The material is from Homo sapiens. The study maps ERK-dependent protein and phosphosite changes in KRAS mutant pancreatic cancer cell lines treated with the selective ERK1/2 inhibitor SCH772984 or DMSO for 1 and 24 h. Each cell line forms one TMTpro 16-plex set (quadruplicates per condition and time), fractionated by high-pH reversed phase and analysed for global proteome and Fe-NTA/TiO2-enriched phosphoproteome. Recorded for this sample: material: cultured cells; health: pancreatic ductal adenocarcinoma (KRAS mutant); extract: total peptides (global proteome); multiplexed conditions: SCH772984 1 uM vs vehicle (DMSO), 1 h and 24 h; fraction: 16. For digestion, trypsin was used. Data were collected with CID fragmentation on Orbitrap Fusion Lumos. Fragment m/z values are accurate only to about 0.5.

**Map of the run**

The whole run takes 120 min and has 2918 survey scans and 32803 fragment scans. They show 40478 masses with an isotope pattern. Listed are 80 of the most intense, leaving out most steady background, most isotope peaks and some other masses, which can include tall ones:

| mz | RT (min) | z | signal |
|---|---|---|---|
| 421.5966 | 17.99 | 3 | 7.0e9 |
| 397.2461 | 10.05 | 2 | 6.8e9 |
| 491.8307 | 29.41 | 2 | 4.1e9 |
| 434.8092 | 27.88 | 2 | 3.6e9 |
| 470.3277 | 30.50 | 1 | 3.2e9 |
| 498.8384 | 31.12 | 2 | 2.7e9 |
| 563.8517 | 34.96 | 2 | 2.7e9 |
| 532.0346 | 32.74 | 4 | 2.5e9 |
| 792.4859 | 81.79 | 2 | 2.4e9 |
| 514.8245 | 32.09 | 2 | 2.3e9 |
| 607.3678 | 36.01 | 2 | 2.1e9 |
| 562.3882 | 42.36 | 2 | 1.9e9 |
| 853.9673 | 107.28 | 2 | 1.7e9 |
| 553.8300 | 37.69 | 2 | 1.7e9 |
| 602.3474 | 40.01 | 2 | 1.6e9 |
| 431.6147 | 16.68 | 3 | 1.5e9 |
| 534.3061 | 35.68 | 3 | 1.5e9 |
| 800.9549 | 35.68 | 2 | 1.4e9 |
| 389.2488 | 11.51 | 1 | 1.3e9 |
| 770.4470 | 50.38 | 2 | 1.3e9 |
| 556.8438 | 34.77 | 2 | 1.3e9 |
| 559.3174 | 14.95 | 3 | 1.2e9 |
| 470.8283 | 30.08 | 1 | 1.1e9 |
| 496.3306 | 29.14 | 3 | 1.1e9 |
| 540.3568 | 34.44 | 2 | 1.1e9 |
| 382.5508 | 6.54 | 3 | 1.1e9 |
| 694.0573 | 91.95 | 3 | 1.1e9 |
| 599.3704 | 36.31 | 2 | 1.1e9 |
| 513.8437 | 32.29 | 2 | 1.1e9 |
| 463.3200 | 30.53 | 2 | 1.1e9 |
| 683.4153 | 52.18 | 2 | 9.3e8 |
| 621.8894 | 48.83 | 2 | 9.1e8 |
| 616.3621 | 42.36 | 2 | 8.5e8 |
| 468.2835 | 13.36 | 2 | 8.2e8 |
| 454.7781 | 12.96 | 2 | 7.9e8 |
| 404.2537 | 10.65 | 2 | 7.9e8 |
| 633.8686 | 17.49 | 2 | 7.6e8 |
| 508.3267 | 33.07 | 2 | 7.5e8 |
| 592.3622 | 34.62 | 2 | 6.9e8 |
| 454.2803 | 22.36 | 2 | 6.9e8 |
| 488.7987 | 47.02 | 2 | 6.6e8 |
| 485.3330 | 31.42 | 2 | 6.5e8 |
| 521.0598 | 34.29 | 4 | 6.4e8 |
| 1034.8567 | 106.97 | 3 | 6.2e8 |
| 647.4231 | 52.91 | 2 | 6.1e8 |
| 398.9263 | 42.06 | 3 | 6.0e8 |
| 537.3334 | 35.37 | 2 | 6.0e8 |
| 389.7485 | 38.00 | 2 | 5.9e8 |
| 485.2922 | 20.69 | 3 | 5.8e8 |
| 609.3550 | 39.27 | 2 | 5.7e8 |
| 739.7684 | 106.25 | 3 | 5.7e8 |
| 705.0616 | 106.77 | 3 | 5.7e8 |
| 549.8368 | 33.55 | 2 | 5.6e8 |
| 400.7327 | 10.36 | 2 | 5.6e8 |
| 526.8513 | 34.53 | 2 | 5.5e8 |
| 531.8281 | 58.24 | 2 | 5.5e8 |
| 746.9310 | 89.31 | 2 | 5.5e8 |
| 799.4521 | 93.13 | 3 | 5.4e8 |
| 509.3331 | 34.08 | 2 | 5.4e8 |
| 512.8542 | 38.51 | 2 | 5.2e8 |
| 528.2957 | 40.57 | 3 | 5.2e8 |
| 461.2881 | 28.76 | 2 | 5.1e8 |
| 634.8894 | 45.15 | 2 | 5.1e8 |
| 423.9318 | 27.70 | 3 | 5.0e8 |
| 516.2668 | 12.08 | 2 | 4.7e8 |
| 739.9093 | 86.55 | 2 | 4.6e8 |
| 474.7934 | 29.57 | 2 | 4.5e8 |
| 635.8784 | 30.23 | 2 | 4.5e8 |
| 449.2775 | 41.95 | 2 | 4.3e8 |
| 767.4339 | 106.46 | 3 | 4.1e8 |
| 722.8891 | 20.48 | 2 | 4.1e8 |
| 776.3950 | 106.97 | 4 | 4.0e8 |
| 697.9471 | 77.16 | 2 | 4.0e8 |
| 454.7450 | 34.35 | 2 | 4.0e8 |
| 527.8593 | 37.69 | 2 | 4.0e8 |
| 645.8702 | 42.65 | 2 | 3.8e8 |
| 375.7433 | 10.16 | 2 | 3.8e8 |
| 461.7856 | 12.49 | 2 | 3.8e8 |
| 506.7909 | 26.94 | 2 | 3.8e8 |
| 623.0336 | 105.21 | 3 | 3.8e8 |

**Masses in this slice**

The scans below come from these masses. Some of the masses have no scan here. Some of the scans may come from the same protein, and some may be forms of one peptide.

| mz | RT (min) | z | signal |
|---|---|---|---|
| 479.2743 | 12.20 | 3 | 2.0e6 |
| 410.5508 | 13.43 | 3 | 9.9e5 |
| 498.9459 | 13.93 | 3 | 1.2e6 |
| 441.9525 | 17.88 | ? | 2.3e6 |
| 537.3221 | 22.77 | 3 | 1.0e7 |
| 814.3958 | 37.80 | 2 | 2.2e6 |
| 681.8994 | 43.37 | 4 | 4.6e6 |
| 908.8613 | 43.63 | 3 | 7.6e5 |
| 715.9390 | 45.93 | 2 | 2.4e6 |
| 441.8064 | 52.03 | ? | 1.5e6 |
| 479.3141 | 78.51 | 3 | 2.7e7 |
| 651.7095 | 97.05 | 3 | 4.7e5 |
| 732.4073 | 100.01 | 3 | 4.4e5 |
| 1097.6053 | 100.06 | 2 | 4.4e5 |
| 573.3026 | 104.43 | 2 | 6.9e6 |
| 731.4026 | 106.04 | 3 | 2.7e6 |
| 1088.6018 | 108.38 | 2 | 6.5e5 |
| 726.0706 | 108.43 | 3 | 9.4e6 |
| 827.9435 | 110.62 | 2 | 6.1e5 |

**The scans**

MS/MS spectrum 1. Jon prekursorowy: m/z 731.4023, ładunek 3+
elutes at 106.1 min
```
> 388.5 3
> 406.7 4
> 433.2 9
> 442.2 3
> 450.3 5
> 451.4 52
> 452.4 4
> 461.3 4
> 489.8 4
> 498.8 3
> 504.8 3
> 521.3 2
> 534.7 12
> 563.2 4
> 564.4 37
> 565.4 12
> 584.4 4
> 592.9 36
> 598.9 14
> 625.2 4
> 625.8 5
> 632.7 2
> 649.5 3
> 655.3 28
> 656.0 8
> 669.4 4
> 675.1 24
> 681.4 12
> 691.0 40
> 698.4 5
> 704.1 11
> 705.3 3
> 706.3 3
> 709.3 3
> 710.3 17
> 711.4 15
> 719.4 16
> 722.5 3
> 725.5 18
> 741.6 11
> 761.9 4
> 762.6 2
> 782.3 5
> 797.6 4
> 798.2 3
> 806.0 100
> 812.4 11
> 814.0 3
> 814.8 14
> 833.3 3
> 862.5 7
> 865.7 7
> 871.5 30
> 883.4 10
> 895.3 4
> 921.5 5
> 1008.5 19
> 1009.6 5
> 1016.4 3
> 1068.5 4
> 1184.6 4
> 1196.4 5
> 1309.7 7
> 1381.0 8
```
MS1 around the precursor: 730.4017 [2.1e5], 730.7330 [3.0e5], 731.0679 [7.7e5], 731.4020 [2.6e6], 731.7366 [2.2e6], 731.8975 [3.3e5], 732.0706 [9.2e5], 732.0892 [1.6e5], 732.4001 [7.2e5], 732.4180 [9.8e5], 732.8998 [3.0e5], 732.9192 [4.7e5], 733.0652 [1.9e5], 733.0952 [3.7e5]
Identified fragments:
y1+ +K[TMTpro] 451.4
y2+ +L 564.4
y4+ +TM[Oxidation] 812.4
y5+ +A 883.4
y5++ 442.2
y6++ +I 498.8
b2+ +[TMTpro]-AG 433.2
b6+ 921.5
b7+ +F 1068.5
b7++ 534.7
b8++ +Q 598.9
b9+ +I 1309.7
b9++ 655.3
b10++ +A 691.0
b11++ +T 741.6
b12++ +M[Oxidation] 814.8
b12-H2O++ 806.0
b13++ or y12-H2O++ 871.5
precursor-H2O+++ 725.5
y1+ M+1 452.4
y2+ M+1 565.4
Proposed peptide: [TMTpro]-AGPFDEFQIATM[Oxidation]LK[TMTpro] (prob. 99%)

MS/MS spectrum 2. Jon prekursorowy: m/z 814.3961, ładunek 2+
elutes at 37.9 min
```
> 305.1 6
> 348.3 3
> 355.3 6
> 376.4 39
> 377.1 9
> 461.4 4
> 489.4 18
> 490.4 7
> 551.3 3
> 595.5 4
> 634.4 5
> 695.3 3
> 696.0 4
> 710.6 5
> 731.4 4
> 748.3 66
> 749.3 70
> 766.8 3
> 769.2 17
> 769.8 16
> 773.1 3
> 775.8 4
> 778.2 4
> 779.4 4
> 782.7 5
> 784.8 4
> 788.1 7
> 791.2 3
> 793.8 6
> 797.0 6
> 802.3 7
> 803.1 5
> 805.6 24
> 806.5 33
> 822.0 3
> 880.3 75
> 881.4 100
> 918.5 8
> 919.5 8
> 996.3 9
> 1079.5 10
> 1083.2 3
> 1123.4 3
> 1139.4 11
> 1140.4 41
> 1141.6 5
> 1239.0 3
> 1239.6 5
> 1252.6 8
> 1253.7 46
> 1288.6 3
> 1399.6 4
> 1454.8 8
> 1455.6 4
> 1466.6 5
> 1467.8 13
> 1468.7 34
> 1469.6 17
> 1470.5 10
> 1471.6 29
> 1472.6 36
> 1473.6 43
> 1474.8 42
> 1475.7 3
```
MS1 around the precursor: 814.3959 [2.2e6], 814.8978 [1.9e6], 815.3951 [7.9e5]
Identified fragments:
y7+ 880.3
y10+ +GSD 1139.4
y11+ +I 1252.6
b1+ +[TMTpro]-A 376.4
b2+ +I 489.4
b5+ +GSD 748.3
b7+ +GL 918.5
a1+ 348.3
a2+ 461.4
b2+ M+1 490.4
Proposed peptide: [TMTpro]-AIGSDGLC[Carbamidomethyl]C[Carbamidomethyl]QSR (prob. 98%)

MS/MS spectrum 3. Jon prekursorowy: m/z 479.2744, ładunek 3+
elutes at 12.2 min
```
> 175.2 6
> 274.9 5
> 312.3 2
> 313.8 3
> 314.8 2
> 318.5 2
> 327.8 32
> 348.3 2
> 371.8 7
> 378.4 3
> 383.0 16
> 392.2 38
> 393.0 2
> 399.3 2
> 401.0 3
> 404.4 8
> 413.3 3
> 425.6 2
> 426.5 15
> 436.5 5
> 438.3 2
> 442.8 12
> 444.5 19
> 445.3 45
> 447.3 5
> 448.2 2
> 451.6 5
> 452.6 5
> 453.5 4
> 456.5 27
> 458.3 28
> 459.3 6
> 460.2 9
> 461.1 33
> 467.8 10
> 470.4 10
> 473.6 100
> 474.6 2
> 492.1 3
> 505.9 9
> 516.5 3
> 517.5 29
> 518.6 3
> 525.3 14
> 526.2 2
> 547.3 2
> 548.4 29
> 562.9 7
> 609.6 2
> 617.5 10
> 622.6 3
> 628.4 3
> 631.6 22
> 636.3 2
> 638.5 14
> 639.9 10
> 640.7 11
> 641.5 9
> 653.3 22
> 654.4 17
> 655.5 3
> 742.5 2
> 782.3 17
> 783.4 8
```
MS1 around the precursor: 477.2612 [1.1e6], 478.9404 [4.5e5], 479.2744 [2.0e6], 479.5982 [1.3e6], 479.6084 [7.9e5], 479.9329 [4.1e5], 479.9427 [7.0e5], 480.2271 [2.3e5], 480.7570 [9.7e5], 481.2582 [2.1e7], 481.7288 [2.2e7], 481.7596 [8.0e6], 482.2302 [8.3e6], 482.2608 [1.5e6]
Identified fragments:
y1+ +R 175.2
y4+ +VNH 525.3
y5+ +Q 653.3
y6+ +E 782.3
y7++ +H 460.2
b5++ 456.5
b6++ +V 505.9
b7++ +N 562.9
b8++ +H 631.6
b4++ or y6++ 392.2
precursor-H2O+++ 473.6
y4+ M+1 526.2
Proposed peptide: [TMTpro]-VIHEQVNHR (prob. 99%)

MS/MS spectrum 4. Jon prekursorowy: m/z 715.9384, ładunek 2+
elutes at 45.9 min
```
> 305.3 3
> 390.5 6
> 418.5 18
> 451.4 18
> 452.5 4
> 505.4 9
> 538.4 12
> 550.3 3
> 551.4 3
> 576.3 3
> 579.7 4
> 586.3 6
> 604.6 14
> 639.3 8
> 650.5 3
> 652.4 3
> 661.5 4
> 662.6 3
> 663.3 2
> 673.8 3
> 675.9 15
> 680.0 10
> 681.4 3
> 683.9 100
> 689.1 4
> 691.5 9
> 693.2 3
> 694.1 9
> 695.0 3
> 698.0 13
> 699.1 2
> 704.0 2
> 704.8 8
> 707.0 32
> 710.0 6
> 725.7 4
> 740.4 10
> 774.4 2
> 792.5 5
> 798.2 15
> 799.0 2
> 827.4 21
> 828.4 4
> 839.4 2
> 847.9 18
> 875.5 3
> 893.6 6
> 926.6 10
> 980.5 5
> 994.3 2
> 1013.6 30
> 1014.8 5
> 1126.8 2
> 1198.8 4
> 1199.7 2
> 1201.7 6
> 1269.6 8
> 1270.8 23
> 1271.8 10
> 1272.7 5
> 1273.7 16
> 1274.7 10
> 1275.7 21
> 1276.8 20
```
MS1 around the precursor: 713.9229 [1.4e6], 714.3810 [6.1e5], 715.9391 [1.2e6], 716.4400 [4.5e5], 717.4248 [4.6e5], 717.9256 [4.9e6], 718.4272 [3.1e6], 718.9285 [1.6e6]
Identified fragments:
y1+ +K[TMTpro] 451.4
y2+ +S 538.4
y3+ +T 639.3
y4+ +T 740.4
y5+ +S 827.4
y6+ +V 926.6
y7+ +S 1013.6
b1+ +[TMTpro]-L 418.5
b2+ +S 505.4
b3+ +V 604.6
b4+ +S 691.5
b5+ +T 792.5
b6+ +T 893.6
b7+ +S 980.5
b5-H2O+ 774.4
b6-H2O+ 875.5
a1+ 390.5
precursor-H2O++ 707.0
y1+ M+1 452.5
y5+ M+1 828.4
y7+ M+1 1014.8
Proposed peptide: [TMTpro]-LSVSTTSK[TMTpro] (prob. 99%)

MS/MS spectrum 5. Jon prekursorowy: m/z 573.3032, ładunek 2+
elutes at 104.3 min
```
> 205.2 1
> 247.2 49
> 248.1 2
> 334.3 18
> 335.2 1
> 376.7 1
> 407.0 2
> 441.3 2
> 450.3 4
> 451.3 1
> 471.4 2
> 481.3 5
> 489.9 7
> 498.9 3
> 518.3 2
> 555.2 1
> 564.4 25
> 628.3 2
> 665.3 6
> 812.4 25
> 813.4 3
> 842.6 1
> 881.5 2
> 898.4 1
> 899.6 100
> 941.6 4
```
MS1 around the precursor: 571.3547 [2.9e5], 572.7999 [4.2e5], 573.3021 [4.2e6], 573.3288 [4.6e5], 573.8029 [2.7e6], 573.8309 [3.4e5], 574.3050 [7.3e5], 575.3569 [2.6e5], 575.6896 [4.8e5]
Identified fragments: no assignments
Proposed peptide: not identified

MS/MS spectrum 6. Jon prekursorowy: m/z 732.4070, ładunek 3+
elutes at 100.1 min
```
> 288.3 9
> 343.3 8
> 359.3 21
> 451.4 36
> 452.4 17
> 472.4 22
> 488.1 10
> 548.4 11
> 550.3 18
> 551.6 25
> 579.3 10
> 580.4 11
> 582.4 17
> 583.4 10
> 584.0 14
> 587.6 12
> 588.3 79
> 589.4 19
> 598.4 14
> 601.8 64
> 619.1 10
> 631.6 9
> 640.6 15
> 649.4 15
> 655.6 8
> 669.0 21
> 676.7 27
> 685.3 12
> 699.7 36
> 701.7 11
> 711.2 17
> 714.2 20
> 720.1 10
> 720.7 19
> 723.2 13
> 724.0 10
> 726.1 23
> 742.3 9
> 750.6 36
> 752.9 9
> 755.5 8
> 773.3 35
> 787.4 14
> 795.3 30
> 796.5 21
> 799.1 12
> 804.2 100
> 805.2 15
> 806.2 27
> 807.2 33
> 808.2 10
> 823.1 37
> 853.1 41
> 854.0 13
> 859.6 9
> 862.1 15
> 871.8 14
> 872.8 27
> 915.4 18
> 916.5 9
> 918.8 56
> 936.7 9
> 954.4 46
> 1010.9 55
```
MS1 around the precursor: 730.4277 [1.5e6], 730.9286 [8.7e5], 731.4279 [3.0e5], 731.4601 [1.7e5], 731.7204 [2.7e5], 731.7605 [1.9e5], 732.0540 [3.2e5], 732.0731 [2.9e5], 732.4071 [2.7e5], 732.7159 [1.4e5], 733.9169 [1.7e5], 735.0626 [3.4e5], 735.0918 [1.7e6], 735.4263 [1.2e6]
Identified fragments:
y2+ +LR 288.3
y3+ +A 359.3
y4+ +L 472.4
y7+ +DSI 787.4
y14++ 755.5
y15++ +P 804.2
b3+ +[TMTpro]-GPE 588.3
b9++ 584.0
b10++ +L 640.6
b14++ 862.1
b15++ +L 918.8
b16++ +A 954.4
b17++ +L 1010.9
b14-H2O++ 853.1
b3+ M+1 589.4
Proposed peptide: [TMTpro]-GPEPPPTGELQDSILALR selected as M+1 (prob. 99%)

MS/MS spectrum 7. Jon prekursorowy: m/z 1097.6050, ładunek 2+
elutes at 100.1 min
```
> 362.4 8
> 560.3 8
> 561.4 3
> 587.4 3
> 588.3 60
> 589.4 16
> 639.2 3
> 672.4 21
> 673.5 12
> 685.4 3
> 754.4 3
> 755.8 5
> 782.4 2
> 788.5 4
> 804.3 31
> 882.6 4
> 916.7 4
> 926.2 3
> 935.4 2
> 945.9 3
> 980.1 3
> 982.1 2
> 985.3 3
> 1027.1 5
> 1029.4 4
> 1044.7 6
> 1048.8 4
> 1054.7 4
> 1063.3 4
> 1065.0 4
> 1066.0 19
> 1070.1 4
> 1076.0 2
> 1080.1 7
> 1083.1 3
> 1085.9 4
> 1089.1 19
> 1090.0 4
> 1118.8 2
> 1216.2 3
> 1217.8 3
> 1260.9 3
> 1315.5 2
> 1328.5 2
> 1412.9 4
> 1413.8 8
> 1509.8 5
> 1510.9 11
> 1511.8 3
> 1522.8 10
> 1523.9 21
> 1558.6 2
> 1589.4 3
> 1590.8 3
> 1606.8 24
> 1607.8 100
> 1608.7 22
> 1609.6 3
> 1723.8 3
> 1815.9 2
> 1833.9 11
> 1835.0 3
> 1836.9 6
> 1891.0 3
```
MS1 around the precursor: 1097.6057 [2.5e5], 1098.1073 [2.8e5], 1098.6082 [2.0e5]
Identified fragments:
y6+ 672.4
y13+ 1412.9
y14+ +P 1509.8
y15+ +P 1606.8
y15++ 804.3
b1+ +[TMTpro]-G 362.4
b3+ +PE 588.3
b4+ +P 685.4
b5+ +P 782.4
b12+ 1522.8
y17-NH3+ 1815.9
a3+ 560.3
a5+ 754.4
b3+ M+1 589.4
y6+ M+1 673.5
Proposed peptide: [TMTpro]-GPEPPPTGELQDSILALR (prob. 90%)

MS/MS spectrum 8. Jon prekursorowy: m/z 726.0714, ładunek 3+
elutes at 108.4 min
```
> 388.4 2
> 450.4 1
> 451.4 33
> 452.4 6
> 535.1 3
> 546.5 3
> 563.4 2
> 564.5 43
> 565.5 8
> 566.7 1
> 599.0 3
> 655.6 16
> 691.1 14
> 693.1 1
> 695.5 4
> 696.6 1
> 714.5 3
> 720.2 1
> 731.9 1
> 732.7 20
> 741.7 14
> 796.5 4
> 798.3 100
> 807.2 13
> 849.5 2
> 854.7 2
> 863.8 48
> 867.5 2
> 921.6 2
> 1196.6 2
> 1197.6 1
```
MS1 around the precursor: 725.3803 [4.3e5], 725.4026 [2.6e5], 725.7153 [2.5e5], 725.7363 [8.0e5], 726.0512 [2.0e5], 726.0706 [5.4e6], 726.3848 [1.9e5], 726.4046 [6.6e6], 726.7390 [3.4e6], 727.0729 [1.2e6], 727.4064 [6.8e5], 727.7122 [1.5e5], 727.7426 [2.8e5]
Against scan 1, this peptide measures about 15.99 Da lighter. The peaks in common include that scan's b6+, b7++, b8++, b9++, b10++, y1+ and y2+. Shifted by that mass, divided by the ion's charge: scan 1's b12++ to 807.2, y4+ to 796.5.
Identified fragments:
y1+ +K[TMTpro] 451.4
y2+ +L 564.5
y3+ +M 695.5
y4+ +T 796.5
b6+ 921.6
b7++ +F 535.1
b8++ +Q 599.0
b9++ +I 655.6
b10++ +A 691.1
b12++ +TM 807.2
b13++ +L 863.8
b11-H2O++ 732.7
b12-H2O++ 798.3
b13-H2O++ 854.7
b11++ or y10-H2O++ 741.7
y1+ M+1 452.4
y2+ M+1 565.5
y3+ M+1 696.6
Proposed peptide: [TMTpro]-AGPFDEFQIATMLK[TMTpro] (prob. 99%)

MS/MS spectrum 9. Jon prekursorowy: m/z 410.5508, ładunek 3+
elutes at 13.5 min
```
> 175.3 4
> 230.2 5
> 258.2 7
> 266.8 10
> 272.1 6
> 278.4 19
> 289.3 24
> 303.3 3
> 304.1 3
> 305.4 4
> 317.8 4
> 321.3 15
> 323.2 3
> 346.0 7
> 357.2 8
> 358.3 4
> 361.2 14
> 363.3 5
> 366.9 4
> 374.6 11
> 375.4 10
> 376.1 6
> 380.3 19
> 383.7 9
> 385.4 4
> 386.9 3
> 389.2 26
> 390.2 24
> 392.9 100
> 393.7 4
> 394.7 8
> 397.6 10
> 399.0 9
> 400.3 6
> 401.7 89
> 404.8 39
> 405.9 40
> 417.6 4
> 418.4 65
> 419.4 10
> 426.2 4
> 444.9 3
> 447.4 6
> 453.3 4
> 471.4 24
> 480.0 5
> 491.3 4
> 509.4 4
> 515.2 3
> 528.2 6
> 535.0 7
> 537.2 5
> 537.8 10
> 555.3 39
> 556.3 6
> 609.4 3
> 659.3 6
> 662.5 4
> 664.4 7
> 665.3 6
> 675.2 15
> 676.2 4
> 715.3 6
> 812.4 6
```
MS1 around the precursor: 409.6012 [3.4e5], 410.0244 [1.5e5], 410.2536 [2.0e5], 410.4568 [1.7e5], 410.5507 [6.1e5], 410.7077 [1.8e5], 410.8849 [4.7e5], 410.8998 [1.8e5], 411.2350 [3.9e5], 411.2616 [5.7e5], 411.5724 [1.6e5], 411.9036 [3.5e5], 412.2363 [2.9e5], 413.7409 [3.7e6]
Identified fragments:
y1+ +R 175.3
y2+ +N 289.3
y4+ +HE 555.3
y4++ 278.4
y5+ +C[Carbamidomethyl] 715.3
b3+ +[TMTpro]-LPC[Carbamidomethyl] 675.2
b5++ +HE 471.4
y6-H2O++ or b4-H2O++ 397.6
y3+ or b1+ 418.4
precursor-H2O+++ 404.8
y4+ M+1 556.3
b3+ M+1 676.2
Proposed peptide: [TMTpro]-LPC[Carbamidomethyl]HENR (prob. 98%)

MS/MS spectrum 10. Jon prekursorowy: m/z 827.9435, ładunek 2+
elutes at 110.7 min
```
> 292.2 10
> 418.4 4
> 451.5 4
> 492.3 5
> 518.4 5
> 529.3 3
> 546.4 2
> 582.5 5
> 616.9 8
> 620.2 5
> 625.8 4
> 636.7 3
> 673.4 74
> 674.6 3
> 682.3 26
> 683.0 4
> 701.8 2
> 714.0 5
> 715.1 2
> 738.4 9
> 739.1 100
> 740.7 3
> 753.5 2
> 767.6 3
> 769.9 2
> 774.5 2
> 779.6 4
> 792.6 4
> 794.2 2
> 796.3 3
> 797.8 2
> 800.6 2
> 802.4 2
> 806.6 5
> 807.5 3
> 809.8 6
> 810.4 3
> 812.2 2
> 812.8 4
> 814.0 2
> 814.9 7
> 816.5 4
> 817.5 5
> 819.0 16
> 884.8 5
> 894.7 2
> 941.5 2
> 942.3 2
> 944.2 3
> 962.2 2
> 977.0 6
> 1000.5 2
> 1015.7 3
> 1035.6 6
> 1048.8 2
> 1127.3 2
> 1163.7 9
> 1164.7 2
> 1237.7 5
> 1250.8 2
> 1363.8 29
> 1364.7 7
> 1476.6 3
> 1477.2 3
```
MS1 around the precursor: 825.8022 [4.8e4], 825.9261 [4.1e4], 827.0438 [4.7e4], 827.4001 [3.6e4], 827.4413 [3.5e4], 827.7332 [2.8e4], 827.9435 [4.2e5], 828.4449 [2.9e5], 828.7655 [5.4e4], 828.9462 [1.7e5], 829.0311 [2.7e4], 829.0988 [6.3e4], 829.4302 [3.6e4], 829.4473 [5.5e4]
Identified fragments:
y2+ +LC[Carbamidomethyl] 292.2
y4+ +SL 492.3
y10+ 1237.7
b1+ +[TMTpro]-I 418.4
b2+ +Q 546.4
b4+ +FN 807.5
b6+ +DL 1035.6
b7+ +Q 1163.7
b8+ +S 1250.8
b9+ +L 1363.8
b2-NH3+ 529.3
a2+ 518.4
a4+ 779.6
precursor-H2O++ 819.0
b7+ M+1 1164.7
b9+ M+1 1364.7
Proposed peptide: [TMTpro]-IQFNDLQSLLC[Carbamidomethyl] (prob. 99%)

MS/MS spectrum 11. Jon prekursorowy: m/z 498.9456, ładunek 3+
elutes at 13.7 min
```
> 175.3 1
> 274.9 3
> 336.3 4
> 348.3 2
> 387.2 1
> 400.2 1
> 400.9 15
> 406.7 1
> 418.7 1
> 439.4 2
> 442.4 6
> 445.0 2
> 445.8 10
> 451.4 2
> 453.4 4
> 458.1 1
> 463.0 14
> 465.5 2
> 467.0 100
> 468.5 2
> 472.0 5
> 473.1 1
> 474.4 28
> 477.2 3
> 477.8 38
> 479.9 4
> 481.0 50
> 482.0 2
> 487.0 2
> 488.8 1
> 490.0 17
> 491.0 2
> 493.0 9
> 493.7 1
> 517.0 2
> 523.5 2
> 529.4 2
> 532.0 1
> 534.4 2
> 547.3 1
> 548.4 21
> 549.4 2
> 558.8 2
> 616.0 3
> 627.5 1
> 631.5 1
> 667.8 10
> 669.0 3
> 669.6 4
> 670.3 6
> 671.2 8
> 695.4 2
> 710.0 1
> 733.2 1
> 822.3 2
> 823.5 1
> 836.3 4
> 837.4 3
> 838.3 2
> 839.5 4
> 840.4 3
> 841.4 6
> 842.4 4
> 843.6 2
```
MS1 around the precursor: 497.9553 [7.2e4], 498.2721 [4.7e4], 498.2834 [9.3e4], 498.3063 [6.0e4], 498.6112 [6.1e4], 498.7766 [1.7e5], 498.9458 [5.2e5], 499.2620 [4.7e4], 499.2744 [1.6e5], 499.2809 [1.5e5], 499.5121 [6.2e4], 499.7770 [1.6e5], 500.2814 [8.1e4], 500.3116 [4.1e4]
Identified fragments:
y2+ +PK[TMTpro] 548.4
y3+ +M[Oxidation] 695.4
y5++ +HE 481.0
b2+ +[TMTpro]-GT 463.0
b3+ +A 534.4
b4+ +H 671.2
b4++ 336.3
b5++ +E 400.9
b6++ +M[Oxidation] 474.4
precursor-H2O+++ 493.0
y2+ M+1 549.4
Proposed peptide: [TMTpro]-GTAHEM[Oxidation]PK[TMTpro] (prob. 95%)

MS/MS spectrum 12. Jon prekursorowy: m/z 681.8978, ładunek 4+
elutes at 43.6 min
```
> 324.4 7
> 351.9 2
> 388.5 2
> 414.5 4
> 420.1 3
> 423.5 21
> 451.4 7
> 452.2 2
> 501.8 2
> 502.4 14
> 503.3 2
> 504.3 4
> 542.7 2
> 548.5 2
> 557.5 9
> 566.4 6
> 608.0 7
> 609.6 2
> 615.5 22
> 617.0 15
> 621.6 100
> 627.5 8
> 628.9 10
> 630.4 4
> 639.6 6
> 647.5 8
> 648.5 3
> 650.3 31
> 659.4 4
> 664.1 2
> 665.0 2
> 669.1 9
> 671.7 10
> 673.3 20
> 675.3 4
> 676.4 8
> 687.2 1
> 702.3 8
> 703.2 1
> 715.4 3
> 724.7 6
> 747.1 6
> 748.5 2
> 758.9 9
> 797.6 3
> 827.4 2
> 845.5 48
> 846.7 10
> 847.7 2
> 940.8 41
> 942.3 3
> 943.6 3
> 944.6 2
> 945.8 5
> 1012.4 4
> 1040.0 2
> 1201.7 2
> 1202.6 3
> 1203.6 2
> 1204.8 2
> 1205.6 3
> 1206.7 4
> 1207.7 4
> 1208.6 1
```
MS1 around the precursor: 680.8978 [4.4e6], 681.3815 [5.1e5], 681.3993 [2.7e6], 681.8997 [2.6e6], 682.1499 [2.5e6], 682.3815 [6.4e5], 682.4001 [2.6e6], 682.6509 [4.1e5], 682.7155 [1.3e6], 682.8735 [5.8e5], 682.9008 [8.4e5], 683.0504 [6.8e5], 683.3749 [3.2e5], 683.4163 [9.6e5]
Identified fragments:
y1+ +K[TMTpro] 451.4
y3+ +PV 647.5
y4+ +T 748.5
y5+ +P 845.5
y5++ 423.5
y9++ 797.6
y14++ 1012.4
b2+ +[TMTpro]-AQ 504.3
b4+ +PT 702.3
b9++ 566.4
b10++ +T 617.0
b13++ +QSK[TMTpro] 940.8
y14-H2O+++ 669.1
b9-H2O++ 557.5
b11-H2O++ 671.7
y1+ M+1 452.2
y3+ M+1 648.5
b4+ M+1 703.2
y5+ M+1 846.7
Proposed peptide: [TMTpro]-AQPTPSSSATQSK[TMTpro]PTPVK[TMTpro] (prob. 99%)

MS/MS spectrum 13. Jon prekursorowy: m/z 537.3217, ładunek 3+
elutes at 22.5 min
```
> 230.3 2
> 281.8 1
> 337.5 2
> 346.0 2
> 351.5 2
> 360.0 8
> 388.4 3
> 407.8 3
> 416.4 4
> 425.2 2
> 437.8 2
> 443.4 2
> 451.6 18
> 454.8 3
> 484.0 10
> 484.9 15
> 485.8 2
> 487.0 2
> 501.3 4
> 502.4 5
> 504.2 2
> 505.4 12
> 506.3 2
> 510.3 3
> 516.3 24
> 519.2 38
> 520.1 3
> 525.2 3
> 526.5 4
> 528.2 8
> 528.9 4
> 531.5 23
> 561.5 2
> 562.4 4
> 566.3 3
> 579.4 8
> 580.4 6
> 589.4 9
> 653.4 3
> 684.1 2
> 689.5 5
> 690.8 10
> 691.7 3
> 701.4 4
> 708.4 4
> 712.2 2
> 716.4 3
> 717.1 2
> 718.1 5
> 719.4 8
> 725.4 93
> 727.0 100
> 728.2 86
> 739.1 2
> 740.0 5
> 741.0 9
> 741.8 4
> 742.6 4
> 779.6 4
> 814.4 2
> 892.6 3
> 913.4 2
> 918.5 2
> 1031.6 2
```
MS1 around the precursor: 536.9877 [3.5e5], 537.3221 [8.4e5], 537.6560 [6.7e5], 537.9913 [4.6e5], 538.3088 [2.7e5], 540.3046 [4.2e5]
Identified fragments:
y2+ +QK[TMTpro] 579.4
y3+ +E 708.4
y4+ +A 779.6
y5+ +I 892.6
b2+ +[TMTpro]-RQ 589.4
b3++ +E 360.0
b4++ +I 416.4
b6+ +AE 1031.6
b6++ 516.3
y2-NH3+ 562.4
b3-NH3+ 701.4
b5++ or y1+ 451.6
precursor-H2O+++ 531.5
Proposed peptide: [TMTpro]-RQEIAEQK[TMTpro] (prob. 99%)

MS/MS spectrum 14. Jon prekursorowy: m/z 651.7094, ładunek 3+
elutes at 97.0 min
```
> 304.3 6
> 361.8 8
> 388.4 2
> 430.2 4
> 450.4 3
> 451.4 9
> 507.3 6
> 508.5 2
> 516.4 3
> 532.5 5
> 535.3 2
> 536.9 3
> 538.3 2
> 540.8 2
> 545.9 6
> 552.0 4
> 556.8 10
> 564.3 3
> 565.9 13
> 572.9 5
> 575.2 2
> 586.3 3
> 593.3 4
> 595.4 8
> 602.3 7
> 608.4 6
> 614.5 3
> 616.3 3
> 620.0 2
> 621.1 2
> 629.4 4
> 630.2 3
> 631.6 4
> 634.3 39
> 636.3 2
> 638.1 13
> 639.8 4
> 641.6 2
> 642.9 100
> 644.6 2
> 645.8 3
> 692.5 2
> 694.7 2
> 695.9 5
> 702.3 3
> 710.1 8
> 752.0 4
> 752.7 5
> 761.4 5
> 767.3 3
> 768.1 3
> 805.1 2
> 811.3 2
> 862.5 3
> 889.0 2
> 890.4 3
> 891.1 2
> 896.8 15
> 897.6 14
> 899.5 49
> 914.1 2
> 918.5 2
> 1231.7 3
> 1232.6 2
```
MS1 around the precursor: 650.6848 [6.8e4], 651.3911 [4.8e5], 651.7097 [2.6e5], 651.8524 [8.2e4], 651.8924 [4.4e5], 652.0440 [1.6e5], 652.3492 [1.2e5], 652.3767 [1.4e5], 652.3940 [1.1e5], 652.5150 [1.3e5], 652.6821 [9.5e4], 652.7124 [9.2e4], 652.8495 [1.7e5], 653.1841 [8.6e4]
Identified fragments:
y1+ +K[TMTpro] 451.4
y6++ 532.5
y9++ +ILE 710.1
b2+ +[TMTpro]-DD 535.3
b4+ +IL 761.4
b5+ +E 890.4
b8+ +ILD 1231.7
b10++ +DR 752.0
a2+ 507.3
b8+ M+1 1232.6
Proposed peptide: [TMTpro]-DDILEILDDRK[TMTpro] (prob. 70%) / none of these (prob. 30%)

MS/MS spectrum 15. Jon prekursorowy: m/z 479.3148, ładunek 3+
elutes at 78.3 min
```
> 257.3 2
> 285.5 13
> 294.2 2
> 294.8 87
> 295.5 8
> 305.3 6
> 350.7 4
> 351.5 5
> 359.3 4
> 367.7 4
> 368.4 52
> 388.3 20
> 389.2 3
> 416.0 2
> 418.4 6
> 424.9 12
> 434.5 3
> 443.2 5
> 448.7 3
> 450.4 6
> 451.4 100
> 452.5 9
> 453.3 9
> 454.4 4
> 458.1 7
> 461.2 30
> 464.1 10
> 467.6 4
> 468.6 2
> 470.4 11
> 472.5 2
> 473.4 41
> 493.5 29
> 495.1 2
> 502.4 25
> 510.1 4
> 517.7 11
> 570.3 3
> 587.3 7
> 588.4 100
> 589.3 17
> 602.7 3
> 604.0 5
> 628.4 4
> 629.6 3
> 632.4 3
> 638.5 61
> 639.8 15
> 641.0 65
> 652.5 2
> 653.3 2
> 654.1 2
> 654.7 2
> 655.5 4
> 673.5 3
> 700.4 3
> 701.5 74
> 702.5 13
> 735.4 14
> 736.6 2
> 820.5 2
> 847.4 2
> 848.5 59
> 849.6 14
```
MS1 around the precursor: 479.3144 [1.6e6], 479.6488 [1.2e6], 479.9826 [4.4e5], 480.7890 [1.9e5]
Identified fragments:
y1+ +K[TMTpro] 451.4
y3+ +LH 701.5
b1+ +[TMTpro]-L 418.4
b4+ +GIF 735.4
b4++ 368.4
b6++ +LH 493.5
y2++ or b3++ 294.8
y4++ or b5++ 424.9
y2+ or b3+ 588.4
y4+ or b5+ 848.5
precursor-H2O+++ 473.4
y1+ M+1 452.5
y3+ M+1 702.5
b4+ M+1 736.6
Proposed peptide: [TMTpro]-LGIFLHK[TMTpro] (prob. 95%)

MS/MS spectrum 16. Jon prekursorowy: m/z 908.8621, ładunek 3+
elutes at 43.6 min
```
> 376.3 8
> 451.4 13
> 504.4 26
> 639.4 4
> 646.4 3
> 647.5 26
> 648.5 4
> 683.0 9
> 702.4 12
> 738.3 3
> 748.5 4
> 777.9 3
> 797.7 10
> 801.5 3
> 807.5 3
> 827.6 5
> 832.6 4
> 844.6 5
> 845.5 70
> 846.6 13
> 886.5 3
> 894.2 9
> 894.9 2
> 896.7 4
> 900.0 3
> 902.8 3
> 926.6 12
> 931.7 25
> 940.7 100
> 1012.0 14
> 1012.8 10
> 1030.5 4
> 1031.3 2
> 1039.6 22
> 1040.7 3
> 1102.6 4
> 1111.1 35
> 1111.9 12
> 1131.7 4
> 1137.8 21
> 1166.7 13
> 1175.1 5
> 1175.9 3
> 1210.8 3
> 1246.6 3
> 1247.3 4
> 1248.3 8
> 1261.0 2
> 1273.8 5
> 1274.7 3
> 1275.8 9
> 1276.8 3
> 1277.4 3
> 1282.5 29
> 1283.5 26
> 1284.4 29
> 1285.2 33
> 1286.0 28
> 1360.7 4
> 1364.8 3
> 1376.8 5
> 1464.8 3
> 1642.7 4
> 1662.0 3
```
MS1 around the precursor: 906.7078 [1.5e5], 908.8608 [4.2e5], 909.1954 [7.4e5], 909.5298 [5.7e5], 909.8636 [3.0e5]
The same neutral mass as scan 12, in a different charge state and at about the same time. Shared peaks include that scan's b4+, b13++, y1+, y3+, y4+, y5+, y9++ and y14++.
Identified fragments:
y1+ +K[TMTpro] 451.4
y3+ +PV 647.5
y4+ +T 748.5
y5+ +P 845.5
y7+ +SK[TMTpro] 1364.8
y7++ 683.0
y9++ +TQ 797.7
y14++ 1012.0
y16++ +PT 1111.1
y17++ +Q 1175.1
b1+ +[TMTpro]-A 376.3
b2+ +Q 504.4
b4+ +PT 702.4
b6+ +PS 886.5
b9+ +SSA 1131.7
b11+ +TQ 1360.7
b13++ +SK[TMTpro] 940.7
b15++ +PT 1039.6
b17++ +PV 1137.8
y5-H2O+ 827.6
b13-H2O++ 931.7
y3+ M+1 648.5
y5+ M+1 846.6
Proposed peptide: [TMTpro]-AQPTPSSSATQSK[TMTpro]PTPVK[TMTpro] (prob. 99%)

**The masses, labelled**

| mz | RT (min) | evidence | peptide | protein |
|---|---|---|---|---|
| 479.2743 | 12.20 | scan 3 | [TMTpro]-VIHEQVNHR | TOP2A |
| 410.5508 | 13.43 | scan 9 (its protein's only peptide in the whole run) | [TMTpro]-LPC[Carbamidomethyl]HENR | FBLN1 (rests on one peptide) |
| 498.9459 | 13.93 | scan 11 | [TMTpro]-GTAHEM[Oxidation]PK[TMTpro] | KIF3B |
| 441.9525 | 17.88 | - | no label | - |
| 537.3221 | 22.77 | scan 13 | [TMTpro]-RQEIAEQK[TMTpro] | KIF3B (or a close relative) |
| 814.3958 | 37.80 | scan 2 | [TMTpro]-AIGSDGLC[Carbamidomethyl]C[Carbamidomethyl]QSR | DDX1 |
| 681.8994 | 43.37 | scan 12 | [TMTpro]-AQPTPSSSATQSK[TMTpro]PTPVK[TMTpro] | WDR5 |
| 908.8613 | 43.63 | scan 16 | [TMTpro]-AQPTPSSSATQSK[TMTpro]PTPVK[TMTpro] | WDR5 |
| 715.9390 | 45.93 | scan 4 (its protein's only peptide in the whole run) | [TMTpro]-LSVSTTSK[TMTpro] | DOP1B (rests on one peptide) |
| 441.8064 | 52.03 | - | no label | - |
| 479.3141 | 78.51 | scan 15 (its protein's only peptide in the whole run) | [TMTpro]-LGIFLHK[TMTpro] | RGS16 (rests on one peptide) |
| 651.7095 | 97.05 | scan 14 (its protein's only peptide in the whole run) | [TMTpro]-DDILEILDDRK[TMTpro] (uncertain) | EPS8, if the peptide is right (rests on one peptide) |
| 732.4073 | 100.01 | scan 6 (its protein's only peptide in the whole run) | [TMTpro]-GPEPPPTGELQDSILALR selected as M+1 | CDAN1 (rests on one peptide) |
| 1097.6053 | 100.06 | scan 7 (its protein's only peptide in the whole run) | [TMTpro]-GPEPPPTGELQDSILALR | CDAN1 (rests on one peptide) |
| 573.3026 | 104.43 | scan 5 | no label | - |
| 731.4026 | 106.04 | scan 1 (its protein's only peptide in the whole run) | [TMTpro]-AGPFDEFQIATM[Oxidation]LK[TMTpro] | STK26 (rests on one peptide) |
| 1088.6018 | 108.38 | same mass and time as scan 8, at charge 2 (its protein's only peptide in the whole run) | [TMTpro]-AGPFDEFQIATMLK[TMTpro] | STK26 (rests on one peptide) |
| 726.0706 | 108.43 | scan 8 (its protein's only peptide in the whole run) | [TMTpro]-AGPFDEFQIATMLK[TMTpro] | STK26 (rests on one peptide) |
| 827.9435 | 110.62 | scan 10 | [TMTpro]-IQFNDLQSLLC[Carbamidomethyl] | KPNB1 |

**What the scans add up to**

- Scans 11 and 13: 2 peptides of Kinesin-like protein KIF3B (KIF3B, O15066). These scans cover residues 48-55 and 496-503 of its 747 residues. 1 of the peptides could also come from a close relative.